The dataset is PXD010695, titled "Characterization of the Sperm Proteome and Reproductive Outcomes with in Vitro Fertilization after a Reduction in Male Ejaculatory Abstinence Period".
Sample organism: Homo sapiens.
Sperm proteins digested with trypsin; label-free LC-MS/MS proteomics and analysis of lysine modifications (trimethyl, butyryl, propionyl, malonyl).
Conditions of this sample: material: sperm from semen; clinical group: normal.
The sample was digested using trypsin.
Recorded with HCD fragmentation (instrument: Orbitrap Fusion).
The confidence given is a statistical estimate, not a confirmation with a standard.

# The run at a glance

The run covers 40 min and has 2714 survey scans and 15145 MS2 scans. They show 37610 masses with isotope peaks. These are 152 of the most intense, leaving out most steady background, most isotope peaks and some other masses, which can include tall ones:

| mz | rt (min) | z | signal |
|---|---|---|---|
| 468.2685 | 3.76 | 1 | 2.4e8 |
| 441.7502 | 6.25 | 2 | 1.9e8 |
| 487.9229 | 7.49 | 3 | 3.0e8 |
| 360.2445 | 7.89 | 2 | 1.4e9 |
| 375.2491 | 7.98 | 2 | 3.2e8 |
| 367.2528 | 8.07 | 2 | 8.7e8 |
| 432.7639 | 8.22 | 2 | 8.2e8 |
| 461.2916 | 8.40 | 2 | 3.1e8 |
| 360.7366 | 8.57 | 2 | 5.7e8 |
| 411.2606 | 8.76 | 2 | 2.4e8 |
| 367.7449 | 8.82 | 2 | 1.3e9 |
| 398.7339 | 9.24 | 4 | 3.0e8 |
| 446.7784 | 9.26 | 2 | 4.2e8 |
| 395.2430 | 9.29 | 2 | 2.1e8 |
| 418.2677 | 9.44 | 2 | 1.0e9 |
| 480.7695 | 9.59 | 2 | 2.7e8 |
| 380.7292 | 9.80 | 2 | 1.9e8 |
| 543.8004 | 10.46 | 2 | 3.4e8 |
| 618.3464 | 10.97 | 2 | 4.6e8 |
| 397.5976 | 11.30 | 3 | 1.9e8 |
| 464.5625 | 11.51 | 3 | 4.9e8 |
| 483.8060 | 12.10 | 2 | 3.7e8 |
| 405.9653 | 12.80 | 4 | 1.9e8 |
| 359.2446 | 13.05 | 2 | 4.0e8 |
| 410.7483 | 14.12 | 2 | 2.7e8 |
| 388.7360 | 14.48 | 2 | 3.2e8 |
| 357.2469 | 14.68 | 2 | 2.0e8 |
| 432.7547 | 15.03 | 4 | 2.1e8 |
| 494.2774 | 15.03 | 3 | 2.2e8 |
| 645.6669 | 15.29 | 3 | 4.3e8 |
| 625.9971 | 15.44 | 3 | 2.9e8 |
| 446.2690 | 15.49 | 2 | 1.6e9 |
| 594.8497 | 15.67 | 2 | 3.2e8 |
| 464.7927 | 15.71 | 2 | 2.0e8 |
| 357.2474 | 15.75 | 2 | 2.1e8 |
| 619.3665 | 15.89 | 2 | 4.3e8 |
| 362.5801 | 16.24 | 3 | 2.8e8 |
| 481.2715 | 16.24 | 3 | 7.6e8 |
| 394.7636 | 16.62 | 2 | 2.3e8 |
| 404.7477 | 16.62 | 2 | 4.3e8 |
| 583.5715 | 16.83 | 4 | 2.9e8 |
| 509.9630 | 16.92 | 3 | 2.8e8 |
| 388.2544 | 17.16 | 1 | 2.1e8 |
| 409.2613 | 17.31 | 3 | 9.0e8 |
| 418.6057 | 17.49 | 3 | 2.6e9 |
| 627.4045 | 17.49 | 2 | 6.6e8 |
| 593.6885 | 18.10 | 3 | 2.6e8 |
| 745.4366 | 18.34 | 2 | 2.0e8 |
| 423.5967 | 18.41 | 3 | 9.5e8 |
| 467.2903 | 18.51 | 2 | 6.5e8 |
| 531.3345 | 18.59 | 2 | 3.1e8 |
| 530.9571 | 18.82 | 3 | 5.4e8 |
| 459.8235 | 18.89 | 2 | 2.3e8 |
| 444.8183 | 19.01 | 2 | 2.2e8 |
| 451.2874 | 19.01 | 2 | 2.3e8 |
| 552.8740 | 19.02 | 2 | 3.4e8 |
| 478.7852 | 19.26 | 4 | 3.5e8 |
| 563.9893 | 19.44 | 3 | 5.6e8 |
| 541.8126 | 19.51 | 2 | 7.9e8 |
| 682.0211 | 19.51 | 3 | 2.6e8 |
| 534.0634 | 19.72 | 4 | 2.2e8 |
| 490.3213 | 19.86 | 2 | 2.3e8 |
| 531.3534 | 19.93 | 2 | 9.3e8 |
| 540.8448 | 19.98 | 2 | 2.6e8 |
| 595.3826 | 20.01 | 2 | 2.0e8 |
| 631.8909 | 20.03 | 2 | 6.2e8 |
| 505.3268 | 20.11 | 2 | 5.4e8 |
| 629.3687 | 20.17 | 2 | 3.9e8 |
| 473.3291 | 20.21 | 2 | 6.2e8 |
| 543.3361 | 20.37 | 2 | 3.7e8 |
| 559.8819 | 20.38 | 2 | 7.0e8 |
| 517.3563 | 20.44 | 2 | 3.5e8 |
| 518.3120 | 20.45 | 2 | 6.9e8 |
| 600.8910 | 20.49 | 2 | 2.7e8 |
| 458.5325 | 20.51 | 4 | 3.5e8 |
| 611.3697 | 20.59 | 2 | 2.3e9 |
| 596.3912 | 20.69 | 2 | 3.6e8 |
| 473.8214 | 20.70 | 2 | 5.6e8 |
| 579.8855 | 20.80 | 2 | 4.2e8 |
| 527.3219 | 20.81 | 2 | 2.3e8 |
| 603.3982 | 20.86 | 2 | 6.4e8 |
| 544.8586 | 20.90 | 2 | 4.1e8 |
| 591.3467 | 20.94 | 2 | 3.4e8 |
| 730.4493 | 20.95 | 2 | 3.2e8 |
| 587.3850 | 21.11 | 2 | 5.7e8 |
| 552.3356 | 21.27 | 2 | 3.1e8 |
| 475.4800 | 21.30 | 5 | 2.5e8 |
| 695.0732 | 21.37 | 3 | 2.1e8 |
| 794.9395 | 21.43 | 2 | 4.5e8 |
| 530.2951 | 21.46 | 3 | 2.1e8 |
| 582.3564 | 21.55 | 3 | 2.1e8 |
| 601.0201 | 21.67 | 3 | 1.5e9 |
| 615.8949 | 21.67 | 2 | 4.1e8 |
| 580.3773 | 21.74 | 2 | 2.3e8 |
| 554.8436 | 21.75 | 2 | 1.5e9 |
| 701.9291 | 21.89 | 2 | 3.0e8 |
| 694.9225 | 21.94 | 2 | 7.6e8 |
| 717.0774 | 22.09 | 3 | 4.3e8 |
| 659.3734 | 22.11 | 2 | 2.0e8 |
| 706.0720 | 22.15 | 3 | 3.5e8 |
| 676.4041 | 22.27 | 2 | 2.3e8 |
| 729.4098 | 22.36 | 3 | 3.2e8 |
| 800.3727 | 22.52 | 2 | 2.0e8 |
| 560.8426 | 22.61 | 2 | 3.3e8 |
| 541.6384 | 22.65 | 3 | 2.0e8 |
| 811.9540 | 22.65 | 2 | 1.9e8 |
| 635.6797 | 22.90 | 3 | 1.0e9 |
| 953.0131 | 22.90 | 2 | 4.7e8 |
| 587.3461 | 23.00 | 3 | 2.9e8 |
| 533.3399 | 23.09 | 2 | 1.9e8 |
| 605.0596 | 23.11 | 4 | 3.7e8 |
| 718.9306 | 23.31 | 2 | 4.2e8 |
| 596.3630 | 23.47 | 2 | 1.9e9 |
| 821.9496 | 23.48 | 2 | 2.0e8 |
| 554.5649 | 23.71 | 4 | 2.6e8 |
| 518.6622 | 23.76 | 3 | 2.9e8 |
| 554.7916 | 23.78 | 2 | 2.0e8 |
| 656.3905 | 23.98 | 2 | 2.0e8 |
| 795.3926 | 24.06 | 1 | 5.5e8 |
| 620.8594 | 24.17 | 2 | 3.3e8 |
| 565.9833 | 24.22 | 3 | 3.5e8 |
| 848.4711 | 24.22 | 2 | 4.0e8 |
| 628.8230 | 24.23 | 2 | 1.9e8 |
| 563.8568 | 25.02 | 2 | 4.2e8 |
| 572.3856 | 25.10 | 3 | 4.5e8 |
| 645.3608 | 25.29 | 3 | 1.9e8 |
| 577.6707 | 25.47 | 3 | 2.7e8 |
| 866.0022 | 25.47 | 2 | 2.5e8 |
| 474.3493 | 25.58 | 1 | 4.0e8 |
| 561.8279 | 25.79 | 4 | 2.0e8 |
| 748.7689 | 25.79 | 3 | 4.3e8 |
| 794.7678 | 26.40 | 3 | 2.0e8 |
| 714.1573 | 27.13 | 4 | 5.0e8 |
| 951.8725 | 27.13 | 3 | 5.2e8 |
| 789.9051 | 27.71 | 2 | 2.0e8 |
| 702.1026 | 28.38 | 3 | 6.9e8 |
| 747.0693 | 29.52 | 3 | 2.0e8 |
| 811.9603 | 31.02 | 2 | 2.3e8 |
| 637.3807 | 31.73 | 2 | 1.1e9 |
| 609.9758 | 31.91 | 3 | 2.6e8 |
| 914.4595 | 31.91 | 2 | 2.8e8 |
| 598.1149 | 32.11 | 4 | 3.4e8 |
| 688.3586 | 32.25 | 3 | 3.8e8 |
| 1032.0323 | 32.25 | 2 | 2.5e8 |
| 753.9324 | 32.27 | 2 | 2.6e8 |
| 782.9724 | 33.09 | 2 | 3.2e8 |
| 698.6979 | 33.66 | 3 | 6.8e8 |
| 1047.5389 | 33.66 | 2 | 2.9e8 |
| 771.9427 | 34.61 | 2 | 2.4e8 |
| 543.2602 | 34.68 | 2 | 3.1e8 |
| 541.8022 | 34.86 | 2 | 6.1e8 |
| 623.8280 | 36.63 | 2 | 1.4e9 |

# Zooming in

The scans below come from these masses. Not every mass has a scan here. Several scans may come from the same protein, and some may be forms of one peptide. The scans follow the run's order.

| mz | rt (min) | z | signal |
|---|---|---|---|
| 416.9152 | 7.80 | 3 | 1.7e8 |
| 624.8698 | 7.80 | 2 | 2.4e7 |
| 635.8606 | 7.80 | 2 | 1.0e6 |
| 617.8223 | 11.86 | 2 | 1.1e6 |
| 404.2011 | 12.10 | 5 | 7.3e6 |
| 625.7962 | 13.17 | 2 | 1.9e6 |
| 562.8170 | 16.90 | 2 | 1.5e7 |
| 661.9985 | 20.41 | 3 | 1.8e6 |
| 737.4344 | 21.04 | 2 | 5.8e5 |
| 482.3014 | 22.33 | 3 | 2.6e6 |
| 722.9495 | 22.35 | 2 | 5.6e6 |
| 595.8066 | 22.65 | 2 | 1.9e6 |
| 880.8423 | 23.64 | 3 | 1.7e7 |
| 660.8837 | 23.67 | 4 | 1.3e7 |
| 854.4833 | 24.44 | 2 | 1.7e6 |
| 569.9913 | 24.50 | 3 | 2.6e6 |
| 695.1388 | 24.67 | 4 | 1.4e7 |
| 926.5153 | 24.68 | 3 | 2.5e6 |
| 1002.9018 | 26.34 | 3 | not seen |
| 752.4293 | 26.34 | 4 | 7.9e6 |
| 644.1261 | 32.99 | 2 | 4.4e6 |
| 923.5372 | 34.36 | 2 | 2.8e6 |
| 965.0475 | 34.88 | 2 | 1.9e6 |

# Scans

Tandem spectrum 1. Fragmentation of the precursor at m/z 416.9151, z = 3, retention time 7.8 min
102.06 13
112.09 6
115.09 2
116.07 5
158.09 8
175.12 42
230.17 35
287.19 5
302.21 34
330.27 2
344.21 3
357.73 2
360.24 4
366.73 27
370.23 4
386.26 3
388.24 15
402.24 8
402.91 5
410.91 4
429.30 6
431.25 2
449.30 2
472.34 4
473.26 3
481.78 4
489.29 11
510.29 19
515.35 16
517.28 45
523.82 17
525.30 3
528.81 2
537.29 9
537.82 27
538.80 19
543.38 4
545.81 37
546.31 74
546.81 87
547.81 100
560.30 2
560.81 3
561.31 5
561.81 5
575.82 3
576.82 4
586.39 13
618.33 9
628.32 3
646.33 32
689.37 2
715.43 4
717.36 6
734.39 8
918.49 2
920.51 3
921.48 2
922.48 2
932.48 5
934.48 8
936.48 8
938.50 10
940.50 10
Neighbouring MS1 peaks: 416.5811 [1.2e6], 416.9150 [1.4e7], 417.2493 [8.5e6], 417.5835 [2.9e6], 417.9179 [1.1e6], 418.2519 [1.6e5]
Peak identities: 102.06 -> imm(E), 112.09 -> imm(R-17), 158.09 -> y1-17, 175.12 -> y1, 230.17 -> cleaved tag, 287.19 -> b1, 302.21 -> y3^2, 357.73 -> y4-18^2, 360.24 -> a2, 366.73 -> y4^2, 370.23 -> b2-18, 388.24 -> b2, 410.91 -> parent-18^3, 431.25 -> y5^2, 481.78 -> y6^2, 489.29 -> a3, 515.35 -> y2-17, 517.28 -> b3, 528.81 -> b6-18^2, 537.82 -> b6^2, 586.39 -> y3-17, 618.33 -> a4, 628.32 -> b4-18, 646.33 -> b4, 689.37 -> a5, 715.43 -> y4-17, 717.36 -> b5
Likeliest peptide: (+229.16)-GTEEAK(+229.16)R
Confidence in the match: 0.99

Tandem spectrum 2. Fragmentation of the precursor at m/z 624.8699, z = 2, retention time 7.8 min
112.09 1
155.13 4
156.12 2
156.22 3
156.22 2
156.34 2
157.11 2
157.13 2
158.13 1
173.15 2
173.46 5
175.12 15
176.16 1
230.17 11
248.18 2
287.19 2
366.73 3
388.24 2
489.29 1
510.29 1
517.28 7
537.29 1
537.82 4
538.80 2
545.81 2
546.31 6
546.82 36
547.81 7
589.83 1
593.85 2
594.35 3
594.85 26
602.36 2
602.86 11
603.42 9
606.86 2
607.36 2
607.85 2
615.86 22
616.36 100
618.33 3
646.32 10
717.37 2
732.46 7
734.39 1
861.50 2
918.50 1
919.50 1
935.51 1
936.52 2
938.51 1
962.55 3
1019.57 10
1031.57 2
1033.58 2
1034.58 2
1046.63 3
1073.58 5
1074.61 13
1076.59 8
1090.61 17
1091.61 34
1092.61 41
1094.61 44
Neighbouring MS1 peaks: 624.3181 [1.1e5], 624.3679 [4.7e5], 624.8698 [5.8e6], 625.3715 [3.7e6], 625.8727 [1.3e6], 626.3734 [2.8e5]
Same neutral mass as scan 1, at another charge and at about the same time. Shared peaks include scan 1's b1, b2, b3, b4, b5, b6^2, y1 and y4^2.
Peak identities: 112.09 -> imm(R-17), 157.11 -> y1-18, 175.12 -> y1, 230.17 -> cleaved tag, 287.19 -> b1, 366.73 -> y4^2, 388.24 -> b2, 489.29 -> a3, 517.28 -> b3, 537.82 -> b6^2, 603.42 -> y3, 615.86 -> parent-18^2, 616.36 -> parent-17^2, 618.33 -> a4, 646.32 -> b4, 717.37 -> b5, 732.46 -> y4, 861.50 -> y5, 962.55 -> y6
Likeliest peptide: (+229.16)-GTEEAK(+229.16)R
Confidence in the match: 0.99

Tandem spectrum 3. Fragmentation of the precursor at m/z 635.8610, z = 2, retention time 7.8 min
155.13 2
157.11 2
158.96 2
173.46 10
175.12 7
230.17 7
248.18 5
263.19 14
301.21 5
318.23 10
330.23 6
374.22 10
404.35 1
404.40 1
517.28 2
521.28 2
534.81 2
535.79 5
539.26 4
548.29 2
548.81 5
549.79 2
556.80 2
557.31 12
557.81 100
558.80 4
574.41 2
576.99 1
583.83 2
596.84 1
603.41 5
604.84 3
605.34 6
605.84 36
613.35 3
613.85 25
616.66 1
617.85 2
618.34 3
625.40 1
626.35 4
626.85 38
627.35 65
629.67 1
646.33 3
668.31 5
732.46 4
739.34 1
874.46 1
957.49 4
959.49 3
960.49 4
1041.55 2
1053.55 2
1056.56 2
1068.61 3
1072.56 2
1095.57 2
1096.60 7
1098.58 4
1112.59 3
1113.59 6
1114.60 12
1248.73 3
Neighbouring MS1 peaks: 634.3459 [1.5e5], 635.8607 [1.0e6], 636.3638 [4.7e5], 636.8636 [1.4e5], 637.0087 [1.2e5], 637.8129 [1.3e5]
Peak identities: 157.11 -> y1-18, 175.12 -> y1, 230.17 -> cleaved tag, 539.26 -> b3, 548.81 -> b6^2, 603.41 -> y3, 626.85 -> parent-18^2, 627.35 -> parent-17^2, 668.31 -> b4, 732.46 -> y4, 739.34 -> b5, 1068.61 -> a6, 1096.60 -> b6
Likeliest peptide: (+229.16)-GTEEAK(+229.16)R and a sodium ion in place of a proton (+21.982 Da), position not fixed by the fragments
Confidence in the match: 0.25

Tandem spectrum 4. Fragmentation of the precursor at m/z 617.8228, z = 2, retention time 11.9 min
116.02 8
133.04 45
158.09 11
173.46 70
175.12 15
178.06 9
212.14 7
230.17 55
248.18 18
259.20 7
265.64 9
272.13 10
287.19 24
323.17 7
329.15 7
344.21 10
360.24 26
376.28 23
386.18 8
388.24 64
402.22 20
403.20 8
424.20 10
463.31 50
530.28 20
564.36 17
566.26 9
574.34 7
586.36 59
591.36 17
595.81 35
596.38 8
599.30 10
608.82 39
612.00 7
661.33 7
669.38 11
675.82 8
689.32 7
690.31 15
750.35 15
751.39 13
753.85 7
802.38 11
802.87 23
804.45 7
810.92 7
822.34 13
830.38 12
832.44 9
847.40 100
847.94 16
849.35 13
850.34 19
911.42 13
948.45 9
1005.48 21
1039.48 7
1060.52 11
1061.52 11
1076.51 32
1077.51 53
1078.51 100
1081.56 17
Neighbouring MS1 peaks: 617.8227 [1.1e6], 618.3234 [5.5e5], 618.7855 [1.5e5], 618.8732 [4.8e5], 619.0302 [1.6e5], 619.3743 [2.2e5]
Peak identities: 158.09 -> y1-17, 175.12 -> y1, 230.17 -> cleaved tag, 259.20 -> a1, 272.13 -> y3-17, 287.19 -> b1, 329.15 -> y4-17, 360.24 -> a2, 386.18 -> y5-17, 388.24 -> b2, 403.20 -> y5, 424.20 -> y9^2, 566.26 -> y6, 608.82 -> parent-18^2, 669.38 -> b5, 750.35 -> y8, 804.45 -> a6, 830.38 -> y9-17, 832.44 -> b6, 847.40 -> y9, 948.45 -> y10, 1060.52 -> b10, 1061.52 -> b10 M+1
Likeliest peptide: (+229.16)-GTPPSYGGGGR
Confidence in the match: 0.99

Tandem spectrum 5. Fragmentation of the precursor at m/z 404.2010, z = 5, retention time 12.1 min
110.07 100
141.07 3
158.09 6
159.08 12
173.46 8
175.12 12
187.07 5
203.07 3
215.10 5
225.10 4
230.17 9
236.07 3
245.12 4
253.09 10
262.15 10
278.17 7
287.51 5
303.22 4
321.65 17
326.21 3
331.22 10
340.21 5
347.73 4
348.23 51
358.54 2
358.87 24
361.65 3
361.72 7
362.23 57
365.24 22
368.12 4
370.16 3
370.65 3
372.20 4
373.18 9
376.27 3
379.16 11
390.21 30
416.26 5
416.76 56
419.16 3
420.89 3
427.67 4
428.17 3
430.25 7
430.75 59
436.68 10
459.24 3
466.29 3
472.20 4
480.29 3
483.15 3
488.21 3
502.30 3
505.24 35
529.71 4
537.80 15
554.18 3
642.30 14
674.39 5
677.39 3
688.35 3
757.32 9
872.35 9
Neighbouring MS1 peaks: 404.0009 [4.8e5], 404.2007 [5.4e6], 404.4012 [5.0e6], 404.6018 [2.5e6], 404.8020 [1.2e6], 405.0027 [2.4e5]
Peak identities: no assignments
Likeliest peptide: no reliable match

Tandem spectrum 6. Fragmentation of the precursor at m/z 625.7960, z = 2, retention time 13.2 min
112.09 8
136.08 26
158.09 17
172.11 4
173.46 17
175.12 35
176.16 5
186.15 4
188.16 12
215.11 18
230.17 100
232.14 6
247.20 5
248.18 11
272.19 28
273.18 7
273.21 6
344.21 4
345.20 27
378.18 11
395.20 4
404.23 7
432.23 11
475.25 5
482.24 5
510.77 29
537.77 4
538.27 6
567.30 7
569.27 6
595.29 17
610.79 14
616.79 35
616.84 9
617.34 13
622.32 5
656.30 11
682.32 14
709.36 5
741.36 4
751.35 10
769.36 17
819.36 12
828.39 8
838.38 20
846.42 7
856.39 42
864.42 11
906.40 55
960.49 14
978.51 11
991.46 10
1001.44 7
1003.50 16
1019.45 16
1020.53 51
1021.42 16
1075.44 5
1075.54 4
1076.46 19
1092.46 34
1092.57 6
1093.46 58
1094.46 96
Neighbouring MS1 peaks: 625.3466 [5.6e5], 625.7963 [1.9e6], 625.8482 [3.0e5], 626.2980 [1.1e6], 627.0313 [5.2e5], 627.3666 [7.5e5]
Peak identities: 112.09 -> imm(R-17), 136.08 -> imm(Y), 158.09 -> y1-17, 175.12 -> y1, 215.11 -> y2-17, 230.17 -> cleaved tag, 232.14 -> y2, 345.20 -> b1, 378.18 -> y3-17, 395.20 -> y3, 404.23 -> a2, 432.23 -> b2, 482.24 -> y4, 567.30 -> a3, 569.27 -> y5, 595.29 -> b3, 616.79 -> parent-18^2, 656.30 -> y6, 682.32 -> b4, 741.36 -> a5, 751.35 -> b5-18, 769.36 -> b5, 819.36 -> y7, 828.39 -> a6, 838.38 -> b6-18, 856.39 -> b6, 906.40 -> y8, 991.46 -> a7, 1001.44 -> b7-18, 1019.45 -> b7
Likeliest peptide: (+229.16)-DSYSSSYGR
Confidence in the match: 0.99

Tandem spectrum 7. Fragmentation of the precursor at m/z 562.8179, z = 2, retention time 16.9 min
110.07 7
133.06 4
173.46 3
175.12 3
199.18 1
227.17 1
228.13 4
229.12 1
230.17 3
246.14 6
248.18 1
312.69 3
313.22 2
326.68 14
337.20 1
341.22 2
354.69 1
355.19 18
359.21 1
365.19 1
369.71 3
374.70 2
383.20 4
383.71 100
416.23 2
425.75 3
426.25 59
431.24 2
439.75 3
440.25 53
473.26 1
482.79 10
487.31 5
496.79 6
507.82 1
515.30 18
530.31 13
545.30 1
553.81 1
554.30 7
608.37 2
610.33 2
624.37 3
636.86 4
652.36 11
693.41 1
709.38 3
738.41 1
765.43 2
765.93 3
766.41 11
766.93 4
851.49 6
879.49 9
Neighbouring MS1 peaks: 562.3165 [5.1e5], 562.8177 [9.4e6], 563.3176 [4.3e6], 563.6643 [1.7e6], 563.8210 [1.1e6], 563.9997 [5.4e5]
Peak identities: 110.07 -> imm(H), 133.06 -> y1, 199.18 -> int LI-28, 227.17 -> int LI, 228.13 -> y2-18, 229.12 -> y2-17, 230.17 -> cleaved tag, 246.14 -> y2, 326.68 -> b4^2, 341.22 -> y3-18, 355.19 -> b5^2, 359.21 -> b1, 365.19 -> int HGGL, 374.70 -> b6-18^2, 383.71 -> b6^2, 416.23 -> b2, 431.24 -> b7-18^2, 440.25 -> b7^2, 487.31 -> a3, 496.79 -> b8^2, 515.30 -> b3, 553.81 -> parent-18^2, 554.30 -> parent-17^2, 610.33 -> y6, 624.37 -> a4, 652.36 -> b4, 709.38 -> b5, 738.41 -> a6, 766.41 -> b6, 851.49 -> a7, 879.49 -> b7
Likeliest peptide: (+229.16)-EGVHGGLIN
Confidence in the match: 0.99

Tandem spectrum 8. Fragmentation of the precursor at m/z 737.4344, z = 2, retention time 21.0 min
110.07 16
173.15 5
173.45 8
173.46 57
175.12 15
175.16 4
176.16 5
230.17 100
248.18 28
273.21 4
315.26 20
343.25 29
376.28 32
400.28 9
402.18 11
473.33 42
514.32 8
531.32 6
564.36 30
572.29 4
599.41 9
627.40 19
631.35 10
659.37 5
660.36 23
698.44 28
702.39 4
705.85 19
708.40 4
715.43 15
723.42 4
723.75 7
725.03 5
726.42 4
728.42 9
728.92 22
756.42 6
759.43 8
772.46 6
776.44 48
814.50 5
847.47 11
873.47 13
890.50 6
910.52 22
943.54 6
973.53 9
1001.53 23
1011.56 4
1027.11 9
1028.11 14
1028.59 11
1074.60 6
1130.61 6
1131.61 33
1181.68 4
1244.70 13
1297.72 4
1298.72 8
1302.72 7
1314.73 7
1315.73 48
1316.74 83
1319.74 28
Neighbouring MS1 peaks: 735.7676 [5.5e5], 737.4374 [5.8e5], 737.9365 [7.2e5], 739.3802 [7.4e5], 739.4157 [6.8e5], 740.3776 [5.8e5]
Peak identities: 230.17 -> cleaved tag, 315.26 -> a1, 343.25 -> b1, 376.28 -> y1, 400.28 -> b2, 473.33 -> y2, 531.32 -> b3, 660.36 -> b4, 715.43 -> y4, 728.42 -> parent-18^2, 728.92 -> parent-17^2, 759.43 -> b5, 814.50 -> y5, 873.47 -> b6, 943.54 -> y6, 973.53 -> a7, 1001.53 -> b7, 1131.61 -> y8
Likeliest peptide: (+229.16)-LGMEVNQPK(+229.16)
Confidence in the match: 0.85

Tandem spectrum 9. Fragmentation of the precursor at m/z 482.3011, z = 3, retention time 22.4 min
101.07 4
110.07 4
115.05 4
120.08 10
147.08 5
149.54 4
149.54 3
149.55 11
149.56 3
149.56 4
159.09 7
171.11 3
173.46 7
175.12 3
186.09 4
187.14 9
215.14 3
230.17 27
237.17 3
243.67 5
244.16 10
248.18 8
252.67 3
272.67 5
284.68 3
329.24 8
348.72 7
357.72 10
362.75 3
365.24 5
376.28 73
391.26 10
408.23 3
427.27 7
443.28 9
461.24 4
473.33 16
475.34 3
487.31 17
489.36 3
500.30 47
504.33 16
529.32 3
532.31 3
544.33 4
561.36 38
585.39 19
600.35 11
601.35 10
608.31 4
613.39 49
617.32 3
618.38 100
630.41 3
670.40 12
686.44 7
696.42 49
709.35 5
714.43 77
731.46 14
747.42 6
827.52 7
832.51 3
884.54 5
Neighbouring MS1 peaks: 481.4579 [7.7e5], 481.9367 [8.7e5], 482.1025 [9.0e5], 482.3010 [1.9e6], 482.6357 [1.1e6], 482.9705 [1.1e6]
Peak identities: 101.07 -> imm(Q), 115.05 -> int GG, 171.11 -> int GL, 186.09 -> int GQ, 187.14 -> int LT-28, 215.14 -> int LT, 230.17 -> cleaved tag, 244.16 -> y2-17^2, 252.67 -> y2^2, 272.67 -> y3-17^2, 329.24 -> b1, 357.72 -> y5-17^2, 376.28 -> y1, 443.28 -> b2, 487.31 -> y2-17, 500.30 -> b3, 504.33 -> y2, 544.33 -> y3-17, 561.36 -> y3, 585.39 -> a4, 601.35 -> y4-17, 613.39 -> b4, 618.38 -> y4, 686.44 -> a5, 696.42 -> b5-18, 714.43 -> b5, 731.46 -> y5, 827.52 -> b6, 832.51 -> y6, 884.54 -> b7
Likeliest peptide: (+229.16)-VNGLTLGGQK(+229.16)
Confidence in the match: 0.99

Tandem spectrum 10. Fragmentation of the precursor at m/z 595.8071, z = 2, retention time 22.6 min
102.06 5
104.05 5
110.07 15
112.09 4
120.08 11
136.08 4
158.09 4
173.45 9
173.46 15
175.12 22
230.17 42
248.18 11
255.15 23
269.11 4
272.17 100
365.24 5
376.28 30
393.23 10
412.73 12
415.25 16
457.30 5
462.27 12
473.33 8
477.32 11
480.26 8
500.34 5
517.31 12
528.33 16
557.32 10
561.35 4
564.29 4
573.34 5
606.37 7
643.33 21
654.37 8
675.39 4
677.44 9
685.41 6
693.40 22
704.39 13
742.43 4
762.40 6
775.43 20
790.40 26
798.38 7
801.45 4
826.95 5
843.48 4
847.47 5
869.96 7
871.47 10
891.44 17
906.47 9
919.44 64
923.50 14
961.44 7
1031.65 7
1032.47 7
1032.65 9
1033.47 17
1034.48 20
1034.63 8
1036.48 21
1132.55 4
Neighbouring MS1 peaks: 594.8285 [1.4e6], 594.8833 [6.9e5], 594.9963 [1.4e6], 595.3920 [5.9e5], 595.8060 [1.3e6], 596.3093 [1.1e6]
Peak identities: 102.06 -> imm(E), 112.09 -> imm(R-17), 120.08 -> imm(F), 136.08 -> imm(Y), 158.09 -> y1-17, 175.12 -> y1, 230.17 -> cleaved tag, 255.15 -> y2-17, 272.17 -> y2, 365.24 -> a1, 393.23 -> b1, 480.26 -> b2, 643.33 -> b3, 762.40 -> a4, 790.40 -> b4, 798.38 -> y6, 891.44 -> a5, 919.44 -> b5
Likeliest peptide: (+229.16)-YSYFEPR
Confidence in the match: 0.99

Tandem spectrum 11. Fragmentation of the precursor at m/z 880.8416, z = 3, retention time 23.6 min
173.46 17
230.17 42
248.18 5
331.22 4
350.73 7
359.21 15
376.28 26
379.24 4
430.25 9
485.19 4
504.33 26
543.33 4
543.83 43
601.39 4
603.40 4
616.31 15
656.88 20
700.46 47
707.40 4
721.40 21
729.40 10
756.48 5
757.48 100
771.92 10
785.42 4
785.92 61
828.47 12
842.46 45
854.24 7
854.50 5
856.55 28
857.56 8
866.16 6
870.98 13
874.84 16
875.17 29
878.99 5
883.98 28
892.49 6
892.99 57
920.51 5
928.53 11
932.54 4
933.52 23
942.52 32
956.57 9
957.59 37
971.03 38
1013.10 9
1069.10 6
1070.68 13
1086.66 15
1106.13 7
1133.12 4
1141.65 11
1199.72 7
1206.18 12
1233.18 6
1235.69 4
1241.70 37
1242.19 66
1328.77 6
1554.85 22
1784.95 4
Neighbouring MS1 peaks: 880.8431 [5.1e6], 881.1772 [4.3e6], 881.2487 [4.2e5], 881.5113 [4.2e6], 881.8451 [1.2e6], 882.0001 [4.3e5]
Peak identities: 230.17 -> cleaved tag, 331.22 -> a1, 350.73 -> y4^2, 359.21 -> b1, 376.28 -> y1, 379.24 -> y5^2, 430.25 -> b2, 485.19 -> int PEEE, 504.33 -> y2, 543.83 -> b6^2, 603.40 -> y3, 616.31 -> b4, 656.88 -> b8^2, 700.46 -> y4, 721.40 -> b9^2, 729.40 -> b5, 757.48 -> y5, 785.92 -> b10^2, 842.46 -> b11^2, 856.55 -> y6, 874.84 -> parent-18^3, 875.17 -> parent-17^3, 883.98 -> b12-18^2, 892.99 -> b12^2, 933.52 -> b13-18^2, 942.52 -> b13^2, 956.57 -> y13^2, 957.59 -> y7, 971.03 -> b14^2, 1013.10 -> y14^2, 1069.10 -> b16^2, 1070.68 -> y8, 1086.66 -> b6, 1106.13 -> y16^2, 1133.12 -> b17^2, 1141.65 -> y17^2, 1199.72 -> y9, 1328.77 -> y10, 1554.85 -> y12
Likeliest peptide: (+229.16)-EAGELK(+229.16)PEEEITVGPVQK(+229.16)
Confidence in the match: 0.99

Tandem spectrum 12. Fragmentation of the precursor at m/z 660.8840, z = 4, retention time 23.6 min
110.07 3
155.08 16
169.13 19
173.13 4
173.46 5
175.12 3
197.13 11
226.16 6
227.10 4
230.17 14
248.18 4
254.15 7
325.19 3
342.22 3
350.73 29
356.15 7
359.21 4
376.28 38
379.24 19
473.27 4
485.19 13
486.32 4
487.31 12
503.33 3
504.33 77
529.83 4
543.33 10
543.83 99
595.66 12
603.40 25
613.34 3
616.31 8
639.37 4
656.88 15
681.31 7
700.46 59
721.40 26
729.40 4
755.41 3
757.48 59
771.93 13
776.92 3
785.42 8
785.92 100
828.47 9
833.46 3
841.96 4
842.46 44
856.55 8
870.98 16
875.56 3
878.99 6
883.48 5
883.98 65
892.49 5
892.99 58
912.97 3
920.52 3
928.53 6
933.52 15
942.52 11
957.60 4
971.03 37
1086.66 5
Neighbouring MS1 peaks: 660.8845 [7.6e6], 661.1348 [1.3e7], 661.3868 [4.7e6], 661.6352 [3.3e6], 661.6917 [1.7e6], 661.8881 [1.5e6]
Same neutral mass as scan 11, in a different charge state and at about the same time. The peaks in common include scan 11's y2, y3, y4, y4^2, y5, y5^2, y6 and y7.
Peak identities: 155.08 -> int GP, 169.13 -> int PV-28, 197.13 -> int PV, 227.10 -> int PE, 230.17 -> cleaved tag, 254.15 -> int VGP, 325.19 -> int PVQ, 342.22 -> y4-17^2, 350.73 -> y4^2, 356.15 -> int PEE, 359.21 -> b1, 376.28 -> y1, 379.24 -> y5^2, 485.19 -> int PEEE, 486.32 -> y2-18, 487.31 -> y2-17, 504.33 -> y2, 543.83 -> b6^2, 603.40 -> y3, 616.31 -> b4, 656.88 -> b8^2, 700.46 -> y4, 721.40 -> b9^2, 729.40 -> b5, 757.48 -> y5, 776.92 -> b10-18^2, 785.92 -> b10^2, 833.46 -> b11-18^2, 842.46 -> b11^2, 856.55 -> y6, 883.98 -> b12-18^2, 892.99 -> b12^2, 933.52 -> b13-18^2, 942.52 -> b13^2, 957.60 -> y7, 971.03 -> b14^2, 1086.66 -> b6
Likeliest peptide: (+229.16)-EAGELK(+229.16)PEEEITVGPVQK(+229.16)
Confidence in the match: 0.99

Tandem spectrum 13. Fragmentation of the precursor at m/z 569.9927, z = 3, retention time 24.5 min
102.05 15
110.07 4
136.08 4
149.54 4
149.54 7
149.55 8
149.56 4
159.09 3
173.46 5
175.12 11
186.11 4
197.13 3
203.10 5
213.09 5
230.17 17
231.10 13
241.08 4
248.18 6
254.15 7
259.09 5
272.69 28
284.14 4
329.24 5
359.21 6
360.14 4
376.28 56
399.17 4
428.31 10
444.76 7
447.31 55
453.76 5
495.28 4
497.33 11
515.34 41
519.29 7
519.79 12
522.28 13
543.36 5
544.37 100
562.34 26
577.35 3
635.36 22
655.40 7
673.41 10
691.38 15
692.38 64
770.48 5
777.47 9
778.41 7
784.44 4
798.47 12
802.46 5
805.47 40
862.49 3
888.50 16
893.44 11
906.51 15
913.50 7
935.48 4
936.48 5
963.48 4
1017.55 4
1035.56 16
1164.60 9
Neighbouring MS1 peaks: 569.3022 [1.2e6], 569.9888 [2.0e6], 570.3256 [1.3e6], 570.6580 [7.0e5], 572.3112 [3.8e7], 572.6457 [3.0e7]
Peak identities: 102.05 -> imm(E), 136.08 -> imm(Y), 203.10 -> int TE-28, 213.09 -> int TE-18, 230.17 -> cleaved tag, 231.10 -> int TE, 241.08 -> int EE-18, 259.09 -> int EE, 272.69 -> y3^2, 359.21 -> b1, 360.14 -> int TEE, 376.28 -> y1, 447.31 -> y2, 522.28 -> b2, 544.37 -> y3, 635.36 -> b3, 655.40 -> y4-18, 673.41 -> y4, 692.38 -> b4, 777.47 -> a5, 784.44 -> y5-18, 802.46 -> y5, 805.47 -> b5, 888.50 -> b6-18, 906.51 -> b6, 1017.55 -> b7-18, 1035.56 -> b7, 1164.60 -> b8
Likeliest peptide: (+229.16)-EYLGLTEEPAK(+229.16)
Confidence in the match: 0.99

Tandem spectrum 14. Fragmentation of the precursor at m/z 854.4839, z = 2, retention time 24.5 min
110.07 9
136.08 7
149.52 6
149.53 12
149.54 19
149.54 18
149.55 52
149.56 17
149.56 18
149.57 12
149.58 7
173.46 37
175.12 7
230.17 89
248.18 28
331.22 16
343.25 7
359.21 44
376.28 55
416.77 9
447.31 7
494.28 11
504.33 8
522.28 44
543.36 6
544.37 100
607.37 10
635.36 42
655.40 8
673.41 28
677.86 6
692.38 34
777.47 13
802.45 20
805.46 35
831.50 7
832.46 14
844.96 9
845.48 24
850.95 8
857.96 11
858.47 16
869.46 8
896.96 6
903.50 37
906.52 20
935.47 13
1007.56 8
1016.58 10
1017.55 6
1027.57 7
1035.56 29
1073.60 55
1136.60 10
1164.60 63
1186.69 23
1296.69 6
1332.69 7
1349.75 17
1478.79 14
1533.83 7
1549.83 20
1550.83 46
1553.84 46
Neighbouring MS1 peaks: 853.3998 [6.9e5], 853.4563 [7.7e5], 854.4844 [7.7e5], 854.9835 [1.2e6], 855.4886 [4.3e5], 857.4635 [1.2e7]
The same neutral mass as scan 13, at another charge and at about the same time. Shared peaks include that scan's b6, b7, b8, y1, y2, y3, y4 and y5.
Peak identities: 136.08 -> imm(Y), 230.17 -> cleaved tag, 331.22 -> a1, 359.21 -> b1, 376.28 -> y1, 447.31 -> y2, 494.28 -> a2, 522.28 -> b2, 544.37 -> y3, 607.37 -> a3, 635.36 -> b3, 655.40 -> y4-18, 673.41 -> y4, 692.38 -> b4, 777.47 -> a5, 802.45 -> y5, 805.46 -> b5, 845.48 -> parent-18^2, 903.50 -> y6, 906.52 -> b6, 1007.56 -> a7, 1016.58 -> y7, 1017.55 -> b7-18, 1035.56 -> b7, 1073.60 -> y8, 1136.60 -> a8, 1164.60 -> b8, 1186.69 -> y9, 1332.69 -> b10, 1349.75 -> y10
Likeliest peptide: (+229.16)-EYLGLTEEPAK(+229.16)
Confidence in the match: 0.99

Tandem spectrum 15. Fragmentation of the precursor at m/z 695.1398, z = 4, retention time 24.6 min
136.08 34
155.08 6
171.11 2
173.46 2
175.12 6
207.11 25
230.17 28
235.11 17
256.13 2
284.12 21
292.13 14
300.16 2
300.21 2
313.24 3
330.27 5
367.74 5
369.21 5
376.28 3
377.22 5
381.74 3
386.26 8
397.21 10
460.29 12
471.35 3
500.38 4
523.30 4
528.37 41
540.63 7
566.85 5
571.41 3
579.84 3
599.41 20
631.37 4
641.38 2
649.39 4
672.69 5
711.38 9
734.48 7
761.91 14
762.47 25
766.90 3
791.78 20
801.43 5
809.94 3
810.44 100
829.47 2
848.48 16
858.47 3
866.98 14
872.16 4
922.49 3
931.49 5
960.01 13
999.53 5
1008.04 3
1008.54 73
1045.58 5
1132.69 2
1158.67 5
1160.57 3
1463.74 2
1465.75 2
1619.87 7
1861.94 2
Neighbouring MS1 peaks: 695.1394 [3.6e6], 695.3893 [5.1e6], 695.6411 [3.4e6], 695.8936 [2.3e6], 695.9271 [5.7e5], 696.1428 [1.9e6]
Peak identities: 136.08 -> imm(Y), 155.08 -> int PG, 171.11 -> int GL, 175.12 -> y1, 207.11 -> a2, 230.17 -> cleaved tag, 235.11 -> b2, 284.12 -> int PGE, 292.13 -> b3, 300.16 -> int GEL, 381.74 -> b5^2, 397.21 -> int PGEL, 460.29 -> y4, 471.35 -> int LK(+229.16), 523.30 -> b8^2, 528.37 -> int GLK(+229.16), 540.63 -> y12^3, 566.85 -> y8^2, 579.84 -> b9^2, 599.41 -> int AGLK(+229.16), 631.37 -> y9^2, 641.38 -> int K(+229.16)PGE, 672.69 -> y16^3, 711.38 -> y10^2, 734.48 -> a5, 761.91 -> y11^2, 762.47 -> b5, 791.78 -> y17^3, 801.43 -> y12-18^2, 810.44 -> y12^2, 829.47 -> y18^3, 848.48 -> y19^3, 858.47 -> y13-17^2, 866.98 -> y13^2, 872.16 -> y20^3, 922.49 -> y14-18^2, 931.49 -> y14^2, 960.01 -> y15^2, 999.53 -> y16-18^2, 1008.54 -> y16^2, 1045.58 -> b8, 1132.69 -> y8, 1158.67 -> b9, 1619.87 -> y12
Likeliest peptide: YAGLK(+229.16)PGELPTC(+57.02)ESLK(+229.16)DTIAR
Confidence in the match: 0.99

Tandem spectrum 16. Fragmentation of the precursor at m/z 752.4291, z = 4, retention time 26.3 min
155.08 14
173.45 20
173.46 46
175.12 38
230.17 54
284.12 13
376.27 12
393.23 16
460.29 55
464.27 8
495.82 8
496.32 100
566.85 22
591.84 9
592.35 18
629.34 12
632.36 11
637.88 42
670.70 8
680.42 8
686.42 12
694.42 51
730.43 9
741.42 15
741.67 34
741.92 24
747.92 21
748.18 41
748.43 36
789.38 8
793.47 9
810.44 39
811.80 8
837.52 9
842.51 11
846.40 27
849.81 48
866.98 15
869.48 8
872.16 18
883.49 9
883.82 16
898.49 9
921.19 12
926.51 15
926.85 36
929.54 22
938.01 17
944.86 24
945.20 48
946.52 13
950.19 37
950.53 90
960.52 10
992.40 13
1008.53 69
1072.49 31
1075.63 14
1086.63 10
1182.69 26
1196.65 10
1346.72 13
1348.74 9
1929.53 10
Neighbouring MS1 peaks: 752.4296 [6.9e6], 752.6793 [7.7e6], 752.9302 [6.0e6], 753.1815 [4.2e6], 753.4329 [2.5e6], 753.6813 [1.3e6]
Against scan 15, this peptide measures about 229.16 Da heavier. The peaks in common include scan 15's y1, y4, y8^2, y12^2, y13^2, y16^2 and y20^3. Moved by the same mass, divided by the ion's charge: scan 15's b2 to 464.27, b5^2 to 496.32, b8^2 to 637.88, b9^2 to 694.42.
Peak identities: 155.08 -> int PG, 175.12 -> y1, 230.17 -> cleaved tag, 284.12 -> int PGE, 393.23 -> b1, 460.29 -> y4, 464.27 -> b2, 496.32 -> b5^2, 566.85 -> y8^2, 637.88 -> b8^2, 694.42 -> b9^2, 747.92 -> parent-18^4, 748.18 -> parent-17^4, 748.43 -> parent-17^4 M+1, 793.47 -> b11^2, 810.44 -> y12^2, 849.81 -> b17^3, 866.98 -> y13^2, 872.16 -> y20^3, 883.49 -> b18^3, 883.82 -> b18^3 M+1, 921.19 -> b19^3, 938.01 -> b13^2, 944.86 -> b20^3, 945.20 -> b20^3 M+1, 1008.53 -> y16^2
Likeliest peptide: (+229.16)-YAGLK(+229.16)PGELPTC(+57.02)ESLK(+229.16)DTIAR
Confidence in the match: 0.99

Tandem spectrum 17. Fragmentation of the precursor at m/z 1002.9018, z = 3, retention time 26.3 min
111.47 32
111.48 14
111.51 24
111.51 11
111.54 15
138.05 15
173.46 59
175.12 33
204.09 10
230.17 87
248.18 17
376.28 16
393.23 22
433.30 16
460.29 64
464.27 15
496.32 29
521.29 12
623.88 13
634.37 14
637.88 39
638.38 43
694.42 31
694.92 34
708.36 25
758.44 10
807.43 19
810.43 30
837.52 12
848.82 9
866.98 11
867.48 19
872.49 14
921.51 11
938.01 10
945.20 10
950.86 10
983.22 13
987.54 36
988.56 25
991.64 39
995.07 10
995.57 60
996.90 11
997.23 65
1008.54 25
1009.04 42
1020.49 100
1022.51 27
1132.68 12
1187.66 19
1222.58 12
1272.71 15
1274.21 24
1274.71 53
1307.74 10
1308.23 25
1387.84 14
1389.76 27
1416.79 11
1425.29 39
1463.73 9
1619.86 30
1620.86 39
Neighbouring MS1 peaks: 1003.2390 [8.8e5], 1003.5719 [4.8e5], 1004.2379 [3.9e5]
Same neutral mass as scan 16, in a different charge state and at about the same time. Shared peaks include that scan's b8^2, b9^2, b13^2, y1, y4, y12^2, y13^2 and y16^2.
Peak identities: 175.12 -> y1, 230.17 -> cleaved tag, 393.23 -> b1, 460.29 -> y4, 464.27 -> b2, 496.32 -> b5^2, 521.29 -> b3, 634.37 -> b4, 637.88 -> b8^2, 638.38 -> b8^2 M+1, 694.42 -> b9^2, 694.92 -> b9^2 M+1, 810.43 -> y12^2, 866.98 -> y13^2, 867.48 -> y13^2 M+1, 938.01 -> b13^2, 991.64 -> b5, 996.90 -> parent-18^3, 997.23 -> parent-17^3, 1008.54 -> y16^2, 1009.04 -> y16^2 M+1, 1132.68 -> y8, 1274.21 -> b17^2, 1274.71 -> b17^2 M+1, 1307.74 -> y20^2, 1308.23 -> y20^2 M+1, 1387.84 -> b9, 1416.79 -> b20^2, 1619.86 -> y12, 1620.86 -> y12 M+1
Likeliest peptide: (+229.16)-YAGLK(+229.16)PGELPTC(+57.02)ESLK(+229.16)DTIAR
Confidence in the match: 0.99

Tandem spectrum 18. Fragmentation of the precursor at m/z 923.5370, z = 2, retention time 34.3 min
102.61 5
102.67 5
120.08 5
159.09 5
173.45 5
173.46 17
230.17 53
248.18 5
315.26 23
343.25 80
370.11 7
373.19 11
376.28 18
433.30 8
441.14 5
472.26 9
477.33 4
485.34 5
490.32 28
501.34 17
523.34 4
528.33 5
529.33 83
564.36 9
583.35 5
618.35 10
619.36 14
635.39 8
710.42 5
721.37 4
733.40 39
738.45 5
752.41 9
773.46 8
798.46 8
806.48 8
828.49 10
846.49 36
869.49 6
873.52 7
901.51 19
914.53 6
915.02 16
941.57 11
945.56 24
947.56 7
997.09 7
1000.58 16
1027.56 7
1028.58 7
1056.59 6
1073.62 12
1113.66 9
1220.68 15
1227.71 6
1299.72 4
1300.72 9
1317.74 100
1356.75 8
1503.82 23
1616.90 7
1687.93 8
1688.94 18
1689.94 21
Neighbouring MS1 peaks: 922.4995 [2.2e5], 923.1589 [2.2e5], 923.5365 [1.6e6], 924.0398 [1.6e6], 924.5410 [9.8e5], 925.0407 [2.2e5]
Peak identities: no assignments
Likeliest peptide: unassigned

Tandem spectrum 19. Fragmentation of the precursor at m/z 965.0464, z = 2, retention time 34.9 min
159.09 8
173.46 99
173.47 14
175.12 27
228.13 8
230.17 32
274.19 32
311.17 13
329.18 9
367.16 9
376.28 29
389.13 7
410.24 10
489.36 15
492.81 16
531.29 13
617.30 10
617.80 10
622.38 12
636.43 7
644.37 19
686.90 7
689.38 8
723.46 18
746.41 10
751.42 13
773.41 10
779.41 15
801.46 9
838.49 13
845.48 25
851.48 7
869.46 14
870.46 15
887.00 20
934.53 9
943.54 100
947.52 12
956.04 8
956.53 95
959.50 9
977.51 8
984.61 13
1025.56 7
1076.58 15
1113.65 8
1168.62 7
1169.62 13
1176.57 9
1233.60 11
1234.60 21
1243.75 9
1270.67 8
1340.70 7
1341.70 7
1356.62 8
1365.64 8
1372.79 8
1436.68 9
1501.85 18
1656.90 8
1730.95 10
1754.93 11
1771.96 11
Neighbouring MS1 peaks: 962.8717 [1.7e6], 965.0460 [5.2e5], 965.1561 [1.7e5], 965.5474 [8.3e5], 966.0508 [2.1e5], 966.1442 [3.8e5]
Peak identities: no assignments
Likeliest peptide: none found

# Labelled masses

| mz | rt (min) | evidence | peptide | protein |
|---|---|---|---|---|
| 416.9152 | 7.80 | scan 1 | (+229.16)-GTEEAK(+229.16)R | PGAM2 |
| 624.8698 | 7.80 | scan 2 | (+229.16)-GTEEAK(+229.16)R | PGAM2 |
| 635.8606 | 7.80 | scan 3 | (+229.16)-GTEEAK(+229.16)R plus a sodium ion in place of a proton (+21.982 Da), site not determined (only a guess) | PGAM2, if the peptide is right |
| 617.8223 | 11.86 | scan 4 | (+229.16)-GTPPSYGGGGR | RBMXL2 |
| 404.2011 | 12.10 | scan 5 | unknown | - |
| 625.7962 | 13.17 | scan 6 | (+229.16)-DSYSSSYGR | RBMXL2 |
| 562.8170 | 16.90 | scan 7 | (+229.16)-EGVHGGLIN | PFN1 |
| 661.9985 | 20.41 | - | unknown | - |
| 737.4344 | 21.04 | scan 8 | (+229.16)-LGMEVNQPK(+229.16) | - |
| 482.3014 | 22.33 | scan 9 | (+229.16)-VNGLTLGGQK(+229.16) | PFN1 |
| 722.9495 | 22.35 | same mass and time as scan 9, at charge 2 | (+229.16)-VNGLTLGGQK(+229.16) | PFN1 |
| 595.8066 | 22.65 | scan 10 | (+229.16)-YSYFEPR | LRGUK |
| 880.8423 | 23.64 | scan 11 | (+229.16)-EAGELK(+229.16)PEEEITVGPVQK(+229.16) | COPB1 |
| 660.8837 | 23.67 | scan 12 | (+229.16)-EAGELK(+229.16)PEEEITVGPVQK(+229.16) | COPB1 |
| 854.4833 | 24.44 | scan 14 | (+229.16)-EYLGLTEEPAK(+229.16) | LRGUK |
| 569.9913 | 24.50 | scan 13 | (+229.16)-EYLGLTEEPAK(+229.16) | LRGUK |
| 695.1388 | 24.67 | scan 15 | YAGLK(+229.16)PGELPTC(+57.02)ESLK(+229.16)DTIAR | PGAM2 |
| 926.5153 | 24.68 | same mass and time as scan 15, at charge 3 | YAGLK(+229.16)PGELPTC(+57.02)ESLK(+229.16)DTIAR | PGAM2 |
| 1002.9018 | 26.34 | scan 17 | (+229.16)-YAGLK(+229.16)PGELPTC(+57.02)ESLK(+229.16)DTIAR | PGAM2 |
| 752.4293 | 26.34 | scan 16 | (+229.16)-YAGLK(+229.16)PGELPTC(+57.02)ESLK(+229.16)DTIAR | PGAM2 |
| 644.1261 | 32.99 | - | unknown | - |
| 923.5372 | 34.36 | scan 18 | unknown | - |
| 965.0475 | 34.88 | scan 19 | unknown | - |

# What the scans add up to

- Scans 1, 2, 15, 16 and 17: 2 peptides of Phosphoglycerate mutase 2 (PGAM2, P15259). These scans cover residues 34-40 and 142-162 of its 253 residues. Scan 3 may belong here too.
- Scans 4 and 6: 2 peptides of RNA-binding motif protein, X-linked-like-2 (RBMXL2, O75526). These scans cover residues 297-307 and 324-332 of its 392 residues.
- Scans 7 and 9: 2 peptides of Profilin-1 (PFN1, P07737). These scans cover residues 61-70 and 117-125 of its 140 residues.
- Scans 10, 13 and 14: 2 peptides of Leucine-rich repeat and guanylate kinase domain-containing protein (LRGUK, Q96M69). These scans cover residues 522-528 and 598-608 of its 825 residues.